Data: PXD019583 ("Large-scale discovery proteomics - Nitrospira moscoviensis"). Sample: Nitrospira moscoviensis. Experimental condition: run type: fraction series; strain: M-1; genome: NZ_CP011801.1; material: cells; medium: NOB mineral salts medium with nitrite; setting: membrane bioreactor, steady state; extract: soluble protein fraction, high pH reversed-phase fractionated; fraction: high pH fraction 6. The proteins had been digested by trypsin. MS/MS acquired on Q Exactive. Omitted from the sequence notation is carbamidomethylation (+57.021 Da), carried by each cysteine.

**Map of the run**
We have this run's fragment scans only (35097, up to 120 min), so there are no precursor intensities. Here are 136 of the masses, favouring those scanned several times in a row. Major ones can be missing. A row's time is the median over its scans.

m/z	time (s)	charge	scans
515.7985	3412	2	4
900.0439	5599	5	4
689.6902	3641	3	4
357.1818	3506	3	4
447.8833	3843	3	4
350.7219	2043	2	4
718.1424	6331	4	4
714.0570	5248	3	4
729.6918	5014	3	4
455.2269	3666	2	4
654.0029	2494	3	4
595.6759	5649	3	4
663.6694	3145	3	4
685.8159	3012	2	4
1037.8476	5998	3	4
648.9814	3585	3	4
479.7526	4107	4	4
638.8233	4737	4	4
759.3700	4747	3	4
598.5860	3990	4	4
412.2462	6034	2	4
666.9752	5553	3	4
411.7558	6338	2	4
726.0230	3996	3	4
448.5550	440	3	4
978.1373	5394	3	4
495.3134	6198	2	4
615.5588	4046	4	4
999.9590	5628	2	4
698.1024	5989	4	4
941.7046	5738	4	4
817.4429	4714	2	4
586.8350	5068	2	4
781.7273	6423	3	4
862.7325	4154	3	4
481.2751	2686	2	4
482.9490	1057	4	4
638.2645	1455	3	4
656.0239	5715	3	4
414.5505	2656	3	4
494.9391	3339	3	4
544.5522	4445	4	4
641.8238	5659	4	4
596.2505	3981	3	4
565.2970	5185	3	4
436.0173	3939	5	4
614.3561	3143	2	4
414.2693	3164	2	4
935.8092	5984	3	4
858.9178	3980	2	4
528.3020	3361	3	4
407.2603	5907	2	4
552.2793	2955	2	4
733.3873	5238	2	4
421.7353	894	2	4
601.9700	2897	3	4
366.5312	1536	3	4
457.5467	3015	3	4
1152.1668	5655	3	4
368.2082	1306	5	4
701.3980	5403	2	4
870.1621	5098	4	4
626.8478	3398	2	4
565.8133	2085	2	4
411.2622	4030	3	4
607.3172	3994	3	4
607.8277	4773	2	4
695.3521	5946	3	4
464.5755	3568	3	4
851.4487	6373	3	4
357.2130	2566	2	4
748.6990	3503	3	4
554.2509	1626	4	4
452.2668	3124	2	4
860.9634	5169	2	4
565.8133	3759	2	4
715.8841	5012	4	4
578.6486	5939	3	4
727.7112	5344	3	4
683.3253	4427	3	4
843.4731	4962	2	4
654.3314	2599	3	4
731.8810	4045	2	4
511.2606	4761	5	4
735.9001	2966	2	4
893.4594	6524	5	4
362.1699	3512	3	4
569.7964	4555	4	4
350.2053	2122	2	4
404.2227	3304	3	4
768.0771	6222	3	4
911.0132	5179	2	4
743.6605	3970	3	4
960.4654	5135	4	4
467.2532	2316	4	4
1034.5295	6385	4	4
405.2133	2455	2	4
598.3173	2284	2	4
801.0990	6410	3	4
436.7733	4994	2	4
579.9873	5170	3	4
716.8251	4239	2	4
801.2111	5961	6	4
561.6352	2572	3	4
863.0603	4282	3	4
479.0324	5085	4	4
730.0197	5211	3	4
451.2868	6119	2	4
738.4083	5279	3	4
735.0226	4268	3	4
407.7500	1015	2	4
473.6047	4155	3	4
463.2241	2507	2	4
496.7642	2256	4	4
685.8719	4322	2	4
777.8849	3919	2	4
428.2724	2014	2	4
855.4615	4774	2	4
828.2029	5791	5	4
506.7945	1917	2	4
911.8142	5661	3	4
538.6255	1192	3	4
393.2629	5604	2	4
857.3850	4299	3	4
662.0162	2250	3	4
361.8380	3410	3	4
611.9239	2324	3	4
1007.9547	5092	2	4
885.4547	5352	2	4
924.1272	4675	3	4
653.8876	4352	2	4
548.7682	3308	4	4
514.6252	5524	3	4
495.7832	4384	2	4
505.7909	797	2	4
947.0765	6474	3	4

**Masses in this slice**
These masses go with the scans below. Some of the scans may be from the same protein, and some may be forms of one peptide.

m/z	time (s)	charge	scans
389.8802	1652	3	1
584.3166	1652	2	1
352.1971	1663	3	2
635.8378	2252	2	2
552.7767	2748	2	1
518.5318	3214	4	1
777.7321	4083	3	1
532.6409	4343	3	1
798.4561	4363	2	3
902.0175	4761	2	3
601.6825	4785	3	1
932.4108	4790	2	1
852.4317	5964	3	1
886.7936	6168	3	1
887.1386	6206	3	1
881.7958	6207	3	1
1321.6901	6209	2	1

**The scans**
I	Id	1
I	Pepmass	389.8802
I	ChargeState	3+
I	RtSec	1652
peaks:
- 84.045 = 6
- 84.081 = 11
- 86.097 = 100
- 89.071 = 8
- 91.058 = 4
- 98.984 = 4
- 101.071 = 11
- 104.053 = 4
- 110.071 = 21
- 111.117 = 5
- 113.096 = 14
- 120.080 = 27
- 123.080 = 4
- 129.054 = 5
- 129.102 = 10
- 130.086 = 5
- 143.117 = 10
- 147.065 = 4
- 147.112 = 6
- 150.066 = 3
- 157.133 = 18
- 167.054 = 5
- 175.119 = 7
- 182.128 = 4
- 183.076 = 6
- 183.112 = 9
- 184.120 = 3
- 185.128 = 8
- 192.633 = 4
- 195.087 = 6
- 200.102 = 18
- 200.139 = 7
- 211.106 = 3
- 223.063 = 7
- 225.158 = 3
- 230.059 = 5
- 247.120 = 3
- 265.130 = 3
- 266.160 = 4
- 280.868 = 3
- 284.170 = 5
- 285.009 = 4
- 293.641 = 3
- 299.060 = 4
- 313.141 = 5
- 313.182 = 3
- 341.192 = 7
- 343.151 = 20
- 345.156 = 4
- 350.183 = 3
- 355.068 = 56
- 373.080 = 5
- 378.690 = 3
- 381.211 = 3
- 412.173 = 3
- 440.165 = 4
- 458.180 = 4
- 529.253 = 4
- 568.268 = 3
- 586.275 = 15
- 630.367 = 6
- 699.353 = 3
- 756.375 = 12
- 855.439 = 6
Matches:
- LAQVGLGGMGHK [0.99]
Protein: Toluene transporter subunit: ATP-binding component of ABC superfamily (yrbF, A0A0K2G874)
Ion assignments:
84.045 → imm Q-NH3
84.081 → imm K-NH3
86.097 → imm L/I
101.071 → imm Q
104.053 → imm M
110.071 → imm H
129.102 → y1-H2O+
130.086 → y1-NH3+
147.112 → y1+
157.133 → a2+
185.128 → b2+
265.130 → y5++
266.160 → y2-H2O+
284.170 → y2+
293.641 → y6++
341.192 → y3+
350.183 → y7++
378.690 → y8++
529.253 → y5+
586.275 → y6+
699.353 → y7+
756.375 → y8+
855.439 → y9+

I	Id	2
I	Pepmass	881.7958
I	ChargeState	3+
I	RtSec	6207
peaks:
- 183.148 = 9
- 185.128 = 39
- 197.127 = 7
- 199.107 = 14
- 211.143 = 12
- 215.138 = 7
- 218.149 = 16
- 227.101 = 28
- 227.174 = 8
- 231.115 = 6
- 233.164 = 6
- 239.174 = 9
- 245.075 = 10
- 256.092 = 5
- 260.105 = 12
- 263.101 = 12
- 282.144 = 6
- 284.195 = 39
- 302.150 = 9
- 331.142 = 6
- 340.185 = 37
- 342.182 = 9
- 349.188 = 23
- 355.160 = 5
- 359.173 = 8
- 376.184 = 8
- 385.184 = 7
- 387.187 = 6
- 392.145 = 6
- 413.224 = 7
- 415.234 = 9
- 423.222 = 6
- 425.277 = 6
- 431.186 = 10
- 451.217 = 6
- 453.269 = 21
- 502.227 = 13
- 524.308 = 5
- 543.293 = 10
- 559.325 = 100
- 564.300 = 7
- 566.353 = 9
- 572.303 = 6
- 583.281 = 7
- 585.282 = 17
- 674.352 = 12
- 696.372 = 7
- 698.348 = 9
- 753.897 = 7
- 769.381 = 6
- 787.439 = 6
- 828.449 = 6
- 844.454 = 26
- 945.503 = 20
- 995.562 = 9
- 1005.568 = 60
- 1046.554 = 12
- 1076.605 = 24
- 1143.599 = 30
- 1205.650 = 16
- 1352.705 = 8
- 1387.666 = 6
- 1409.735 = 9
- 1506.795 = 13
Matches:
- ALVMQPEIILFDEPTTGLDPLMAK picked at isotope +1 [0.99]
Protein: Toluene transporter subunit: ATP-binding component of ABC superfamily (yrbF, A0A0K2G874)
Ion assignments:
183.148 → internal PL-CO
185.128 → b2+
199.107 → internal PT
211.143 → internal PL
218.149 → y2+
227.101 → internal PE
227.174 → internal II
231.115 → internal VM
245.075 → internal DE
260.105 → internal MQ
263.101 → internal FD
284.195 → b3+
340.185 → internal PEI
342.182 → internal PLM
349.188 → y3+
355.160 → internal QPE
359.173 → internal VMQ
376.184 → internal LFD
387.187 → internal TGLD
392.145 → internal FDE
415.234 → b4+
453.269 → internal PEII
543.293 → b5+
559.325 → y5+
566.353 → internal PEIIL
572.303 → y11++
585.282 → internal PTTGLD
674.352 → y6+
769.381 → b7+
787.439 → y7+
844.454 → y8+
945.503 → y9+
995.562 → b9+
1046.554 → y10+
1143.599 → y11+
1352.705 → b12-H2O+
1387.666 → y13+

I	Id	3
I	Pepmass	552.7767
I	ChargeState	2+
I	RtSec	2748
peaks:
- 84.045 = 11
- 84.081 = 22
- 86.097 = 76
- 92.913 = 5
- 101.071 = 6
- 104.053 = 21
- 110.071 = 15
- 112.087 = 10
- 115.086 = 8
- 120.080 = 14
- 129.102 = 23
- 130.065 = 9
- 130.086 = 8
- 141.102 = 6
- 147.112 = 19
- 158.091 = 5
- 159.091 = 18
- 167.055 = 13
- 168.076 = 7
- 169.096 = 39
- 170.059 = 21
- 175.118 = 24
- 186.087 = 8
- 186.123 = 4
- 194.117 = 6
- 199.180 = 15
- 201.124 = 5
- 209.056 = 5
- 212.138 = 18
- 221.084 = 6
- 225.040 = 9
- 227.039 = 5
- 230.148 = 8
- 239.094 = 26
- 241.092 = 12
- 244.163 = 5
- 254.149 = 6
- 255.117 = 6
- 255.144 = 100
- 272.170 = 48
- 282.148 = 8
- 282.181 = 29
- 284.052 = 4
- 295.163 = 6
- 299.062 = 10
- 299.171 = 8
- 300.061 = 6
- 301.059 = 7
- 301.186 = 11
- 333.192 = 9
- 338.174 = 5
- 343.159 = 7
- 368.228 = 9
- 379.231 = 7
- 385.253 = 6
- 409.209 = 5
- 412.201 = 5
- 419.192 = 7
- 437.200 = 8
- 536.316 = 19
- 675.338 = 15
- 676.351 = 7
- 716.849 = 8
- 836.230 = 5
Matches:
- QGIMPSSAWK [0.98]
Protein: Penicillin-binding protein 2 (mrdA, A0A0K2G8K4)
Ion assignments:
84.045 → imm Q-NH3
84.081 → imm K-NH3
86.097 → imm L/I
101.071 → a1+
104.053 → imm M
129.102 → y1-H2O+
130.086 → y1-NH3+
147.112 → y1+
158.091 → a2+
159.091 → imm W
168.076 → b2-H2O+
186.087 → b2+
282.148 → b3-NH3+
299.171 → b3+
333.192 → y2+
338.174 → y6++
343.159 → internal PSSA
412.201 → b4-H2O+
675.338 → y6+

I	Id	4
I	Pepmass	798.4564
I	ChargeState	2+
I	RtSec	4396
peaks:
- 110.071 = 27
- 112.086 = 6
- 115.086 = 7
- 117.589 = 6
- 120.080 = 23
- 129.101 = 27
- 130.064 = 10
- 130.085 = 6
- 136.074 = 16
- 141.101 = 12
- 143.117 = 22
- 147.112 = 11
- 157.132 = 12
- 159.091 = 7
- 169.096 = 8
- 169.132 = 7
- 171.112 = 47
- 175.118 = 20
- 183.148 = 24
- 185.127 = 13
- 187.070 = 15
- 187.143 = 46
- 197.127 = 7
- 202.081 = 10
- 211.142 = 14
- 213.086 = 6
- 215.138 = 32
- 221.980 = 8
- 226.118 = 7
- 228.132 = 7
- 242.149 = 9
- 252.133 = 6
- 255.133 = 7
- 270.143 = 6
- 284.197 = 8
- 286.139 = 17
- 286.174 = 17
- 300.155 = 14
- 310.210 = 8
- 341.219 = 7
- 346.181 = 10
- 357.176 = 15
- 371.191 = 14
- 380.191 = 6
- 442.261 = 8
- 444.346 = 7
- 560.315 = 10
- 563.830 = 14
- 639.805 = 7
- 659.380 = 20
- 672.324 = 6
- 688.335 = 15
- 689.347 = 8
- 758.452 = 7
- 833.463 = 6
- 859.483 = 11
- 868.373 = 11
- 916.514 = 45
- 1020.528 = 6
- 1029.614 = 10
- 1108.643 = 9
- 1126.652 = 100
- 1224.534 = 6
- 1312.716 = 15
Matches:
- VALGEPIGTVVTLGNR [0.99]
Protein: Uridylate kinase (pyrH, A0A0K2GB29)
Ion assignments:
112.086 → imm R-NH3
143.117 → a2+
171.112 → b2+
175.118 → y1+
242.149 → internal ALG
284.197 → b3+
300.155 → internal LGE
341.219 → b4+
346.181 → y3+
371.191 → internal ALGE
560.315 → y5+
563.830 → y11++
659.380 → y6+
758.452 → y7+
859.483 → y8+
916.514 → y9+
1029.614 → y10+
1108.643 → y11-H2O+
1126.652 → y11+
1312.716 → y13+

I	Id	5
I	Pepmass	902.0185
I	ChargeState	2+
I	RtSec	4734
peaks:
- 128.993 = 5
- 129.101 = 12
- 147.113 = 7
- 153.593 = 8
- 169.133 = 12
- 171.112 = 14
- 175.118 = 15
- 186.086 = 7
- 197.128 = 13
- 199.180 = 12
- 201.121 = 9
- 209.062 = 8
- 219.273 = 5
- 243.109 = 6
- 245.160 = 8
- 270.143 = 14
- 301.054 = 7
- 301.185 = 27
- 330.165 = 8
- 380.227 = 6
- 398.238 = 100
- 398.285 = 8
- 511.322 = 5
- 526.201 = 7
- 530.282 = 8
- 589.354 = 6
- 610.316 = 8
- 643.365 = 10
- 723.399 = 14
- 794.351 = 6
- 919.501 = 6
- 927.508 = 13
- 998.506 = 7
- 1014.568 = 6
Matches:
- LGGQPVLQGIDLTIPPGK [0.90]
Protein: Toluene transporter subunit: ATP-binding component of ABC superfamily (yrbF, A0A0K2G874)
Ion assignments:
129.101 → y1-H2O+
147.113 → y1+
171.112 → b2+
243.109 → internal GGQ
301.185 → y3+
330.165 → internal DLT
380.227 → y4-H2O+
398.238 → y4+
511.322 → y5+

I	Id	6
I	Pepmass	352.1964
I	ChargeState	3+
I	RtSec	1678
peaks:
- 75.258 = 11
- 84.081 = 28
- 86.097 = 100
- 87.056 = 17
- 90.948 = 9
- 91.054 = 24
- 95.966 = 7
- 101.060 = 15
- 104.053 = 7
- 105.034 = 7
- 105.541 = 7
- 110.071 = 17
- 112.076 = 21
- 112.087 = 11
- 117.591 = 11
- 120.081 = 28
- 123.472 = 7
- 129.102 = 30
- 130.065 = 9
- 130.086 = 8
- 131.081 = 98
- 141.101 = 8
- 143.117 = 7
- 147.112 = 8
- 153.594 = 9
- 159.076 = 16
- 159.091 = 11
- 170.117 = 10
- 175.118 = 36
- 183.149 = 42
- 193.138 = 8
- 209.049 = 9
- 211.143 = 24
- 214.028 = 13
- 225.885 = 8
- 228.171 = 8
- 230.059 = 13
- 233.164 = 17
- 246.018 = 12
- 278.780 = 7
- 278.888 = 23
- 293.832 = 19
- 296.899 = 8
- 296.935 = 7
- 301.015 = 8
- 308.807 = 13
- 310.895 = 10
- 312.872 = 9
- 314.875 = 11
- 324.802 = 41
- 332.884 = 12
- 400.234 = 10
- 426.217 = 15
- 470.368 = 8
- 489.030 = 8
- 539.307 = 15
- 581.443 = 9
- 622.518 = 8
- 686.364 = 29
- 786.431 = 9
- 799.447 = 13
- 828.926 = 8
Matches:
- SAPLFLNHR [0.99]
Protein: Tyrosine recombinase XerC (xerC, A0A0K2G7R0)
Ion assignments:
86.097 → imm L/I
87.056 → imm N
110.071 → imm H
112.087 → imm R-NH3
120.081 → imm F
131.081 → a2+
159.076 → b2+
175.118 → y1+
400.234 → y6++
426.217 → y3+
539.307 → y4+
686.364 → y5+
799.447 → y6+

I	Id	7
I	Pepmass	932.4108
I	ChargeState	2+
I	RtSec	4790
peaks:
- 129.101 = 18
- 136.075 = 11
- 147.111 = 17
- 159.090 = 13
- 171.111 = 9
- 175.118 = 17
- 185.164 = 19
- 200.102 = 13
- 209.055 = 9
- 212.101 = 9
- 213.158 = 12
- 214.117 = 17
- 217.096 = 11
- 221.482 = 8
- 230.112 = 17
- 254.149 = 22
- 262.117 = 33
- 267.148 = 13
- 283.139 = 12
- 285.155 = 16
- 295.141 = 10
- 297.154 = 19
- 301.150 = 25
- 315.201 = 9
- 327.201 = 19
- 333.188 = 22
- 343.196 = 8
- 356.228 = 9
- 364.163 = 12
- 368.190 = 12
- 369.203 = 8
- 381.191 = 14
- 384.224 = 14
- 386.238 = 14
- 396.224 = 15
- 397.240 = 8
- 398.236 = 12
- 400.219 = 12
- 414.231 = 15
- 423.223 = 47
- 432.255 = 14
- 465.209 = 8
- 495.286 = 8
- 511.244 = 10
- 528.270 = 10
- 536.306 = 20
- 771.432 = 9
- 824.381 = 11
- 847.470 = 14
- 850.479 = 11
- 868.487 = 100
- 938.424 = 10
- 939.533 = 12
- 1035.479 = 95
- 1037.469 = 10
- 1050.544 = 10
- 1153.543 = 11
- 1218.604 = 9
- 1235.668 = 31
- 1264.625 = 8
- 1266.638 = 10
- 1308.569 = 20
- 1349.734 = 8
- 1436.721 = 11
Matches:
- GGFFFGTDPNYGGDVTGR [0.90]
Protein: Exported protein (NITMOv2_4522, A0A0K2GIX9)
Ion assignments:
136.075 → imm Y
175.118 → y1+
262.117 → b3+
333.188 → y3+
432.255 → y4+
824.381 → y8+
938.424 → y9+
1035.479 → y10+
1308.569 → y13+

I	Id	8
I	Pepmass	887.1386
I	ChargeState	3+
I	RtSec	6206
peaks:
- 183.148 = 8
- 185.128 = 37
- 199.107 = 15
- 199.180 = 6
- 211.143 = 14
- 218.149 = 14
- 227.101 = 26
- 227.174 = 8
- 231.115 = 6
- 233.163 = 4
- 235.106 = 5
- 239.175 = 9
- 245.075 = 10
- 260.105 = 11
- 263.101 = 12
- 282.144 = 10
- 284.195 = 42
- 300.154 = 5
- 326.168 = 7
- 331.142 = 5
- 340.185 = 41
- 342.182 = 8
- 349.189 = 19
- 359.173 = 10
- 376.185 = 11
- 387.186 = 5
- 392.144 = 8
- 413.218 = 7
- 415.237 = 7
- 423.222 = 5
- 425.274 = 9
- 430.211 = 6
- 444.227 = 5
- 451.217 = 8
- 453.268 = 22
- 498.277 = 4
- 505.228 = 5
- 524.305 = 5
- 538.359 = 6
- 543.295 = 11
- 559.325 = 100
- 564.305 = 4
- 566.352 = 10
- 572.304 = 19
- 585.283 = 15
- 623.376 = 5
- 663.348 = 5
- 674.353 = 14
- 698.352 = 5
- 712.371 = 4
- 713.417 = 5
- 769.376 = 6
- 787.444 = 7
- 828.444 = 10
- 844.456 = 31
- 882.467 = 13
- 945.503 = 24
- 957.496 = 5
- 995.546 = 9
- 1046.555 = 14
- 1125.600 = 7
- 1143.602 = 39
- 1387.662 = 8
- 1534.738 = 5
Matches:
- ALVMQP[Oxidation]EIILFDEPTTGLDPLMAK picked at isotope +1 [0.60]
- ALVM[Oxidation]QPEIILFDEPTTGLDPLMAK picked at isotope +1 [0.30]
The site of the modification is ambiguous.
Protein: Toluene transporter subunit: ATP-binding component of ABC superfamily (yrbF, A0A0K2G874)
Ion assignments under the best match:
183.148 → internal PL-CO
185.128 → b2+
199.107 → internal PT
199.180 → internal II-CO
211.143 → internal PL
218.149 → y2+
227.101 → internal EP
227.174 → internal II
231.115 → internal VM
235.106 → internal FD-CO
245.075 → internal DE
260.105 → internal MQ
263.101 → internal FD
282.144 → internal PTT-H2O
284.195 → b3+
300.154 → internal PTT
326.168 → internal LDP
342.182 → internal PLM
349.189 → y3+
359.173 → internal VMQ
376.185 → internal LFD
387.186 → internal TGLD
392.144 → internal FDE
413.218 → internal PLMA
415.237 → b4+
505.228 → internal LFDE
543.295 → b5+
559.325 → y5+
572.304 → y11++
585.283 → internal PTTGLD
674.353 → y6+
844.456 → y8+
945.503 → y9+
1046.555 → y10+
1125.600 → y11-H2O+
1143.602 → y11+
1387.662 → y13+
1534.738 → y14+

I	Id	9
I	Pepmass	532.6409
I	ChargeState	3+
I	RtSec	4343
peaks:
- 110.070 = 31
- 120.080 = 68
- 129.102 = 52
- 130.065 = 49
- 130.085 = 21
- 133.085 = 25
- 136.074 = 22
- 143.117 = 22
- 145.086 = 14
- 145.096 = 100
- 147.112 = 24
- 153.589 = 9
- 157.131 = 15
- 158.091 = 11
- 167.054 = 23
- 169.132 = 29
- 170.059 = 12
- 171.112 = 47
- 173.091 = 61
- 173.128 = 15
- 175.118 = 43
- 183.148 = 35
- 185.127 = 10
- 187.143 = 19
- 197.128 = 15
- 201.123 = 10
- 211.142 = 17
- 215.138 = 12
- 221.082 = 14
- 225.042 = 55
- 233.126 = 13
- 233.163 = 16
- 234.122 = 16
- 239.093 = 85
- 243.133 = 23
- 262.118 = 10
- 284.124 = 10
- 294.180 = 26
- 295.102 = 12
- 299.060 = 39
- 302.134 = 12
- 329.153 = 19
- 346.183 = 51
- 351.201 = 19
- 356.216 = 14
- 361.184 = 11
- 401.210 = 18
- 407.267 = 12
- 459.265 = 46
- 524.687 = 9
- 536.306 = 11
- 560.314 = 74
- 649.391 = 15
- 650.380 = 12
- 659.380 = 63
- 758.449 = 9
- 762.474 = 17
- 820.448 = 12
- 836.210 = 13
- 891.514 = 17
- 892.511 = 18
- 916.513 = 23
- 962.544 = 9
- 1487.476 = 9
Same neutral mass as scan 4, at another charge. Shared peaks include that scan's b2+, y1+, y3+, y5+, y6+, y7+ and y9+.
Matches:
- VALGEPIGTVVTLGNR [0.99]
Protein: Uridylate kinase (pyrH, A0A0K2GB29)
Ion assignments:
143.117 → a2+
145.086 → y2++
158.091 → y1-NH3+
171.112 → b2+
175.118 → y1+
284.124 → internal GEP
329.153 → y3-NH3+
346.183 → y3+
459.265 → y4+
560.314 → y5+
659.380 → y6+
758.449 → y7+
820.448 → b9-H2O+
916.513 → y9+

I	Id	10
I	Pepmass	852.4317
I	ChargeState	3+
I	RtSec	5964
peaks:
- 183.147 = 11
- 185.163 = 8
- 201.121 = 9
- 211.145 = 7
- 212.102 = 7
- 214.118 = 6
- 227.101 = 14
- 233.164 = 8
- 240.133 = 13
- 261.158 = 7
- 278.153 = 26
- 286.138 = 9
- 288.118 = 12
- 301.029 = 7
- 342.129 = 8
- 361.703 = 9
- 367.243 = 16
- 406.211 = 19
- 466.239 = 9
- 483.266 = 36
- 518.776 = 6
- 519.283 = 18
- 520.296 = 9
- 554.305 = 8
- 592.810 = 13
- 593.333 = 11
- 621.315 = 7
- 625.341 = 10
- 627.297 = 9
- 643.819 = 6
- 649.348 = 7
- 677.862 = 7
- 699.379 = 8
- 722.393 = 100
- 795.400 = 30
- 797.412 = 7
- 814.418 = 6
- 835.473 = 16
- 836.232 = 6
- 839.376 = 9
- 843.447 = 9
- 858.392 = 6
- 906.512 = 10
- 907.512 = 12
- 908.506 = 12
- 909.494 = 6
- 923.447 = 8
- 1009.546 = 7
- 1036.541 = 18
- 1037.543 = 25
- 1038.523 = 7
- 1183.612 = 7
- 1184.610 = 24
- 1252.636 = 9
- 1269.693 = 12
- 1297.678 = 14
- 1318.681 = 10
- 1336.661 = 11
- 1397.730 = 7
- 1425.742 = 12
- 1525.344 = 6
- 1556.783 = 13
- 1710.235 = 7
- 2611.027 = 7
Matches:
- TADPEITEFISVGGTMALPAAPPNR [0.90]
Protein: Toluene transporter subunit: ATP-binding component of ABC superfamily (yrbF, A0A0K2G874)
Ion assignments:
214.118 → internal VGG
240.133 → internal PAA
288.118 → b3+
342.129 → internal DPE
361.703 → y7++
466.239 → y4-NH3+
483.266 → y4+
519.283 → y10++
554.305 → y5+
625.341 → y6+
627.297 → b6+
722.393 → y7+
835.473 → y8+
839.376 → b8-H2O+
906.512 → y9+
1037.543 → y10+
1252.636 → y13+

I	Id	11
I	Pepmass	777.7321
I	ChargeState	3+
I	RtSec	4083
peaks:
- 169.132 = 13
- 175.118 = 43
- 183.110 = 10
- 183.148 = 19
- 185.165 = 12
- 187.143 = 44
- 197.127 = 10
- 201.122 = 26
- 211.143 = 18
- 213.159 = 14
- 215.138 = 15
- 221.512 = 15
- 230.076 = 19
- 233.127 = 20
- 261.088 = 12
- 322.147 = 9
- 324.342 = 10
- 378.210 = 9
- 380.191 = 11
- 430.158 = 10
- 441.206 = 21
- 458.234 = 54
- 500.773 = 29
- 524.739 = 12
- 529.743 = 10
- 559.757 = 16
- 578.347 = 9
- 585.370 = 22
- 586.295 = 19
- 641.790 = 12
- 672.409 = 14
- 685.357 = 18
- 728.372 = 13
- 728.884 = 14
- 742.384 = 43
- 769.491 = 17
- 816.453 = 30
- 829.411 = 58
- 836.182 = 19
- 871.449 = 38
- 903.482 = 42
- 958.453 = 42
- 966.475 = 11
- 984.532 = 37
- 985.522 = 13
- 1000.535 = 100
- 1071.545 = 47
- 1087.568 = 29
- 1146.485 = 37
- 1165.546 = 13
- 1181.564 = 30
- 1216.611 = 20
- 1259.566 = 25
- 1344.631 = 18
Matches:
- VLTKDDAGALMESPSGSSPLSLR [0.99]
Protein: Tyrosine recombinase XerC (xerC, A0A0K2G7R0)
Ion assignments:
175.118 → y1+
185.165 → a2+
213.159 → b2+
500.773 → y10++
585.370 → y5+
672.409 → y6+
816.453 → y8+
871.449 → b9+
903.482 → y9+
984.532 → b10+
1000.535 → y10+
1087.568 → y11+
1216.611 → y12+

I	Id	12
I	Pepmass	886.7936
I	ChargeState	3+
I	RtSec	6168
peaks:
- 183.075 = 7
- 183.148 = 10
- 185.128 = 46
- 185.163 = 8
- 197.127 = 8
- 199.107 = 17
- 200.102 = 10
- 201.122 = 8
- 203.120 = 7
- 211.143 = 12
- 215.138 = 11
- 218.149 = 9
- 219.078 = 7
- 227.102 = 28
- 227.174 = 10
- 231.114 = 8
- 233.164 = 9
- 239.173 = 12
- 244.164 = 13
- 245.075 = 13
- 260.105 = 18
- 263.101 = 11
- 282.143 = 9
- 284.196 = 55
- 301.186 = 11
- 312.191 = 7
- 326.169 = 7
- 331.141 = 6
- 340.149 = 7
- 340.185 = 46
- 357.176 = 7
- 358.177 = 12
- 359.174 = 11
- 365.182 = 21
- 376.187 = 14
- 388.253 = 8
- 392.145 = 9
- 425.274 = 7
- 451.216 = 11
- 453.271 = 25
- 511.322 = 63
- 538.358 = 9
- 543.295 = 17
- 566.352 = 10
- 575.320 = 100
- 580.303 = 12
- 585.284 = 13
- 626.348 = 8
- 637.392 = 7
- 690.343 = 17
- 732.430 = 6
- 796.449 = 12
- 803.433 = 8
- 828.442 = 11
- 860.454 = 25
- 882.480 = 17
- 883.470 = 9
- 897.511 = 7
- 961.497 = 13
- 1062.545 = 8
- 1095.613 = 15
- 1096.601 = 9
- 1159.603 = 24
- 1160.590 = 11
Matches:
- ALVMQPEIILFDEPTTGLDPLM[Oxidation]AK [0.99]
Protein: Toluene transporter subunit: ATP-binding component of ABC superfamily (yrbF, A0A0K2G874)
Ion assignments:
185.128 → b2+
201.122 → y2-NH3+
218.149 → y2+
284.196 → b3+
301.186 → y3-CH4SO+
326.169 → internal LDP
340.185 → internal PEI
357.176 → internal PTTG
358.177 → internal PLM[Oxidation]
359.174 → internal VMQ
365.182 → y3+
376.187 → internal LFD
392.145 → internal FDE
453.271 → internal PEII
511.322 → y5-CH4SO+
543.295 → b5+
566.352 → internal PEIIL
575.320 → y5+
580.303 → y11++
585.284 → internal PTTGLD
626.348 → y6-CH4SO+
690.343 → y6+
796.449 → y8-CH4SO+
803.433 → y7+
860.454 → y8+
882.480 → b8+
961.497 → y9+
1062.545 → y10+
1159.603 → y11+

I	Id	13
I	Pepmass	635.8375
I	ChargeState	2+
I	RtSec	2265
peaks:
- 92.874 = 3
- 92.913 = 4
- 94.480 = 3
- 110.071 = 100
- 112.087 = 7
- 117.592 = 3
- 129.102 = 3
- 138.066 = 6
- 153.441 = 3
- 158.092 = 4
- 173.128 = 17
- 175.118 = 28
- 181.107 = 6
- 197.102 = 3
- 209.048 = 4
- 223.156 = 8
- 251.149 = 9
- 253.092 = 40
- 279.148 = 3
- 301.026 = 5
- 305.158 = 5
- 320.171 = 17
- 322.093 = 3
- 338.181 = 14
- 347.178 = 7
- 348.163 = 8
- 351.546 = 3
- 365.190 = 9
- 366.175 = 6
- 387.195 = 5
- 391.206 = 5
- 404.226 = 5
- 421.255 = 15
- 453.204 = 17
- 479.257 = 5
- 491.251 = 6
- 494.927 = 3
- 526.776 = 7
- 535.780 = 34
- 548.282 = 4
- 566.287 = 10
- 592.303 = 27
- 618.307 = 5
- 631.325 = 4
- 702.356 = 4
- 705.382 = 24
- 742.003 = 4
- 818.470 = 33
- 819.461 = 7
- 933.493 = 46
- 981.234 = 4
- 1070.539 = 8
Matches:
- SIHDLITSTQR [0.99]
Protein: Toluene transporter subunit: ATP-binding component of ABC superfamily (yrbF, A0A0K2G874)
Ion assignments:
110.071 → imm H
112.087 → imm R-NH3
158.092 → y1-NH3+
173.128 → a2+
175.118 → y1+
223.156 → internal IH-CO
251.149 → internal IH
253.092 → internal HD
320.171 → b3-H2O+
338.181 → b3+
366.175 → internal IHD
387.195 → y3-NH3+
404.226 → y3+
453.204 → b4+
479.257 → internal IHDL
491.251 → y4+
526.776 → y9-H2O++
535.780 → y9++
548.282 → b5-H2O+
566.287 → b5+
592.303 → y5+
705.382 → y6+
818.470 → y7+
933.493 → y8+
1070.539 → y9+

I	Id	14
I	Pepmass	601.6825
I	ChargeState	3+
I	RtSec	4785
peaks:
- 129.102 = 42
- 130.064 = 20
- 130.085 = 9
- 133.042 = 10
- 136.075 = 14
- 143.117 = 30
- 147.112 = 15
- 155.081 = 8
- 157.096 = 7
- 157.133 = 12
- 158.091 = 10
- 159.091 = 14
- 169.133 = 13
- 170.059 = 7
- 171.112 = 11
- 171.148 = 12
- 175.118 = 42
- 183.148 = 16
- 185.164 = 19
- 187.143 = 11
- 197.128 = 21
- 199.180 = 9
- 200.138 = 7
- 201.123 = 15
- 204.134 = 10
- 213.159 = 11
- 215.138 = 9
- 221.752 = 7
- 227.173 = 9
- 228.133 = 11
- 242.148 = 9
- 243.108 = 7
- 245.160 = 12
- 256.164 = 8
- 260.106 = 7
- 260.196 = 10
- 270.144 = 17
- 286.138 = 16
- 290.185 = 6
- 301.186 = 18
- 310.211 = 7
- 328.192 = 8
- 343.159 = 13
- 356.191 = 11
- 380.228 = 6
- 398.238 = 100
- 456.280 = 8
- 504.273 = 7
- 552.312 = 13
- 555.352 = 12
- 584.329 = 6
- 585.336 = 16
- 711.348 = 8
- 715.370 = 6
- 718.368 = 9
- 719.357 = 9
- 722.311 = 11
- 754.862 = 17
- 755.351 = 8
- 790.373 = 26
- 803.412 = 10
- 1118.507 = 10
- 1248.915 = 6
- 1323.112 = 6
Same neutral mass as scan 5, at another charge. The peaks in common include scan 5's b2+, y1+, y3+ and y4+.
Matches:
- LGGQPVLQGIDLTIPPGK [0.99]
Protein: Toluene transporter subunit: ATP-binding component of ABC superfamily (yrbF, A0A0K2G874)
Ion assignments:
129.102 → y1-H2O+
130.085 → y1-NH3+
143.117 → a2+
147.112 → y1+
171.112 → b2+
200.138 → a3+
204.134 → y2+
228.133 → b3+
243.108 → internal GGQ
256.164 → y5++
286.138 → internal GID
301.186 → y3+
310.211 → internal PVL
356.191 → b4+
380.228 → y4-H2O+
398.238 → y4+
552.312 → b6+

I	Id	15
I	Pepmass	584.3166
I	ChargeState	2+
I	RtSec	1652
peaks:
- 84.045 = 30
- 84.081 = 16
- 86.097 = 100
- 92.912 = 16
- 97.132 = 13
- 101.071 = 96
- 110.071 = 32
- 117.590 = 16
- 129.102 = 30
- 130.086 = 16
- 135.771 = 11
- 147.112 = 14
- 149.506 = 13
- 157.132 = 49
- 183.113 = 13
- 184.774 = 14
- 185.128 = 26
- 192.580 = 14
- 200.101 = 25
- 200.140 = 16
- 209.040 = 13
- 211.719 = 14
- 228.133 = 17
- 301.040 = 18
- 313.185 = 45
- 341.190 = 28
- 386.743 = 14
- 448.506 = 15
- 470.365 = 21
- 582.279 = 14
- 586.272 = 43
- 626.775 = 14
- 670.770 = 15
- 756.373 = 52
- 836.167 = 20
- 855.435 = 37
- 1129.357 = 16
Same neutral mass as scan 1, at another charge and at about the same time. The peaks in common include scan 1's b2+, y1+, y3+, y6+, y8+ and y9+.
Matches:
- LAQVGLGGMGHK [0.99]
Protein: Toluene transporter subunit: ATP-binding component of ABC superfamily (yrbF, A0A0K2G874)
Ion assignments:
84.045 → imm Q-NH3
84.081 → imm K-NH3
86.097 → imm L/I
101.071 → imm Q
110.071 → imm H
129.102 → y1-H2O+
130.086 → y1-NH3+
147.112 → y1+
157.132 → a2+
185.128 → b2+
200.101 → internal AQ
228.133 → internal QV
313.185 → b3+
341.190 → y3+
586.272 → y6+
756.373 → y8+
855.435 → y9+

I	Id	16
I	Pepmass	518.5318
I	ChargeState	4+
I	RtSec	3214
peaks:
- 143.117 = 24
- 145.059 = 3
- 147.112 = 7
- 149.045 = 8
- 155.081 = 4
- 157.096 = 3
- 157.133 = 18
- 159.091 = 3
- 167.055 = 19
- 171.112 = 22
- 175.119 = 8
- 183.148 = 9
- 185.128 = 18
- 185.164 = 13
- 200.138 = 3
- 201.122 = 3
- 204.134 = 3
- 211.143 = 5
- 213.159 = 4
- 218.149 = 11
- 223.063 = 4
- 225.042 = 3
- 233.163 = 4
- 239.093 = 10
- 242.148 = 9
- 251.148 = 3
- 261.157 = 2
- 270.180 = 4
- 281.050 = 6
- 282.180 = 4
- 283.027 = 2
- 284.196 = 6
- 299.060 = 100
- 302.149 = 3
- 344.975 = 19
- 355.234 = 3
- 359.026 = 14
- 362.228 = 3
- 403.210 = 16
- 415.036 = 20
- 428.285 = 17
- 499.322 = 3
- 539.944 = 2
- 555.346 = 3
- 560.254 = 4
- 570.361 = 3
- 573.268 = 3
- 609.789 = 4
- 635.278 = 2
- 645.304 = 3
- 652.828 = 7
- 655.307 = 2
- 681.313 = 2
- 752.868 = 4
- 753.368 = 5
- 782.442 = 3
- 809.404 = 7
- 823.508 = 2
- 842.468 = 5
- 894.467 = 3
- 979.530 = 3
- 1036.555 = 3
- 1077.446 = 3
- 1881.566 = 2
Matches:
- IAVAVLAEHMGHGGSAAAPLAK [0.99]
Protein: Penicillin-binding protein 2 (mrdA, A0A0K2G8K4)
Ion assignments:
147.112 → y1+
157.133 → a2+
185.128 → b2+
200.138 → y2-H2O+
201.122 → y2-NH3+
218.149 → y2+
242.148 → internal AVA
270.180 → internal VAV
282.180 → internal APL
284.196 → b3+
355.234 → b4+
428.285 → y4+
499.322 → y5+
539.944 → y17+++
570.361 → y6+
652.828 → y14++
752.868 → y16++
753.368 → y16++ M+1
809.404 → y17++
842.468 → y10+
894.467 → y19++
979.530 → y11+
1036.555 → y12+

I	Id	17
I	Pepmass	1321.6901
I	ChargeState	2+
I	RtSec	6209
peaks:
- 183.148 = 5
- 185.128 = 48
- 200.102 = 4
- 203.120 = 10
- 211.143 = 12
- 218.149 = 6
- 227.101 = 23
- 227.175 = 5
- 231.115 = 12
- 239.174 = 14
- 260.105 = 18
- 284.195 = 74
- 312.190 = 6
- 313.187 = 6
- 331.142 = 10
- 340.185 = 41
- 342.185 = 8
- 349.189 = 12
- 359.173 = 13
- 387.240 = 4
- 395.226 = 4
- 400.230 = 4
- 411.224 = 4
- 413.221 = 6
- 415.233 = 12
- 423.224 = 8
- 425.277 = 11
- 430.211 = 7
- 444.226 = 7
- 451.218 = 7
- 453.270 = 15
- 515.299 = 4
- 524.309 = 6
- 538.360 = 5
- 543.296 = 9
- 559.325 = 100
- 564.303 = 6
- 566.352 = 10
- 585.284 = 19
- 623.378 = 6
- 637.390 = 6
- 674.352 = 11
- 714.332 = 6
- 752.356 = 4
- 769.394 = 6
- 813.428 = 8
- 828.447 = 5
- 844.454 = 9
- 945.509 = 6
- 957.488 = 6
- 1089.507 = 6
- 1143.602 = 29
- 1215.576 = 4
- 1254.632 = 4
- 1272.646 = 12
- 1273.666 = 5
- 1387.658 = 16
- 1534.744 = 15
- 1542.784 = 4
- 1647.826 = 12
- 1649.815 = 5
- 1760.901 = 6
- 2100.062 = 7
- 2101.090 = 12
Against scan 12, the neutral mass is about 15.99 Da lighter. Recurring here: scan 12's b2+, b3+, b5+ and y2+. Moved by the same mass: scan 12's y3+ to 349.189, y5+ to 559.325, y6+ to 674.352, y8+ to 844.454, y9+ to 945.509.
Matches:
- ALVMQPEIILFDEPTTGLDPLMAK [0.99]
Protein: Toluene transporter subunit: ATP-binding component of ABC superfamily (yrbF, A0A0K2G874)
Ion assignments:
183.148 → internal PL-CO
185.128 → b2+
203.120 → internal VM-CO
211.143 → internal PL
218.149 → y2+
227.101 → internal PE
227.175 → internal II
231.115 → internal VM
260.105 → internal MQ
284.195 → b3+
340.185 → internal PEI
342.185 → internal PLM
349.189 → y3+
359.173 → internal VMQ
387.240 → a4+
413.221 → internal PLMA
415.233 → b4+
453.270 → internal PEII
515.299 → a5+
543.296 → b5+
559.325 → y5+
566.352 → internal PEIIL
585.284 → internal PTTGLD
674.352 → y6+
752.356 → b7-NH3+
769.394 → b7+
844.454 → y8+
945.509 → y9+
1143.602 → y11+
1254.632 → y12-H2O+
1272.646 → y12+
1387.658 → y13+
1534.744 → y14+
1647.826 → y15+
1760.901 → y16+
2100.062 → y19+

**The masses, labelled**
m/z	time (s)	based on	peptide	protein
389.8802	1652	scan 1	LAQVGLGGMGHK	yrbF
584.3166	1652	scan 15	LAQVGLGGMGHK	yrbF
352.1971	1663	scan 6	SAPLFLNHR	xerC
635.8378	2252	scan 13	SIHDLITSTQR	yrbF
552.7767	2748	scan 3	QGIMPSSAWK	mrdA
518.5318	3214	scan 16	IAVAVLAEHMGHGGSAAAPLAK	mrdA
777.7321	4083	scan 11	VLTKDDAGALMESPSGSSPLSLR	xerC
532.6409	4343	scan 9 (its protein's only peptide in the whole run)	VALGEPIGTVVTLGNR	pyrH (rests on one peptide)
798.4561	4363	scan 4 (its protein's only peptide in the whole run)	VALGEPIGTVVTLGNR	pyrH (rests on one peptide)
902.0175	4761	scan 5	LGGQPVLQGIDLTIPPGK	yrbF
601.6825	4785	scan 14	LGGQPVLQGIDLTIPPGK	yrbF
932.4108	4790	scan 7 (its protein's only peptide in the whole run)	GGFFFGTDPNYGGDVTGR	Exported protein (A0A0K2GIX9) (rests on one peptide)
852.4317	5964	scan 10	TADPEITEFISVGGTMALPAAPPNR	yrbF
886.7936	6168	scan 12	ALVMQPEIILFDEPTTGLDPLM[Oxidation]AK	yrbF
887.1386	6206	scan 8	ALVMQP[Oxidation]EIILFDEPTTGLDPLMAK picked at isotope +1 (site uncertain)	yrbF
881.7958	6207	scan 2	ALVMQPEIILFDEPTTGLDPLMAK picked at isotope +1	yrbF
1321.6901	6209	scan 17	ALVMQPEIILFDEPTTGLDPLMAK	yrbF

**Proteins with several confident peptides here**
- Scans 1, 2, 5, 8, 10, 12, 13, 14, 15 and 17: 5 peptides of Toluene transporter subunit: ATP-binding component of ABC superfamily (yrbF, A0A0K2G874). These scans cover residues 11-28, 122-133, 151-185 and 228-252 of its 252 residues.
- Scans 3 and 16: 2 peptides of Penicillin-binding protein 2 (mrdA, A0A0K2G8K4). These scans cover residues 415-424 and 569-590 of its 622 residues.
- Scans 6 and 11: 2 peptides of Tyrosine recombinase XerC (xerC, A0A0K2G7R0). These scans cover residues 114-136 and 208-216 of its 313 residues.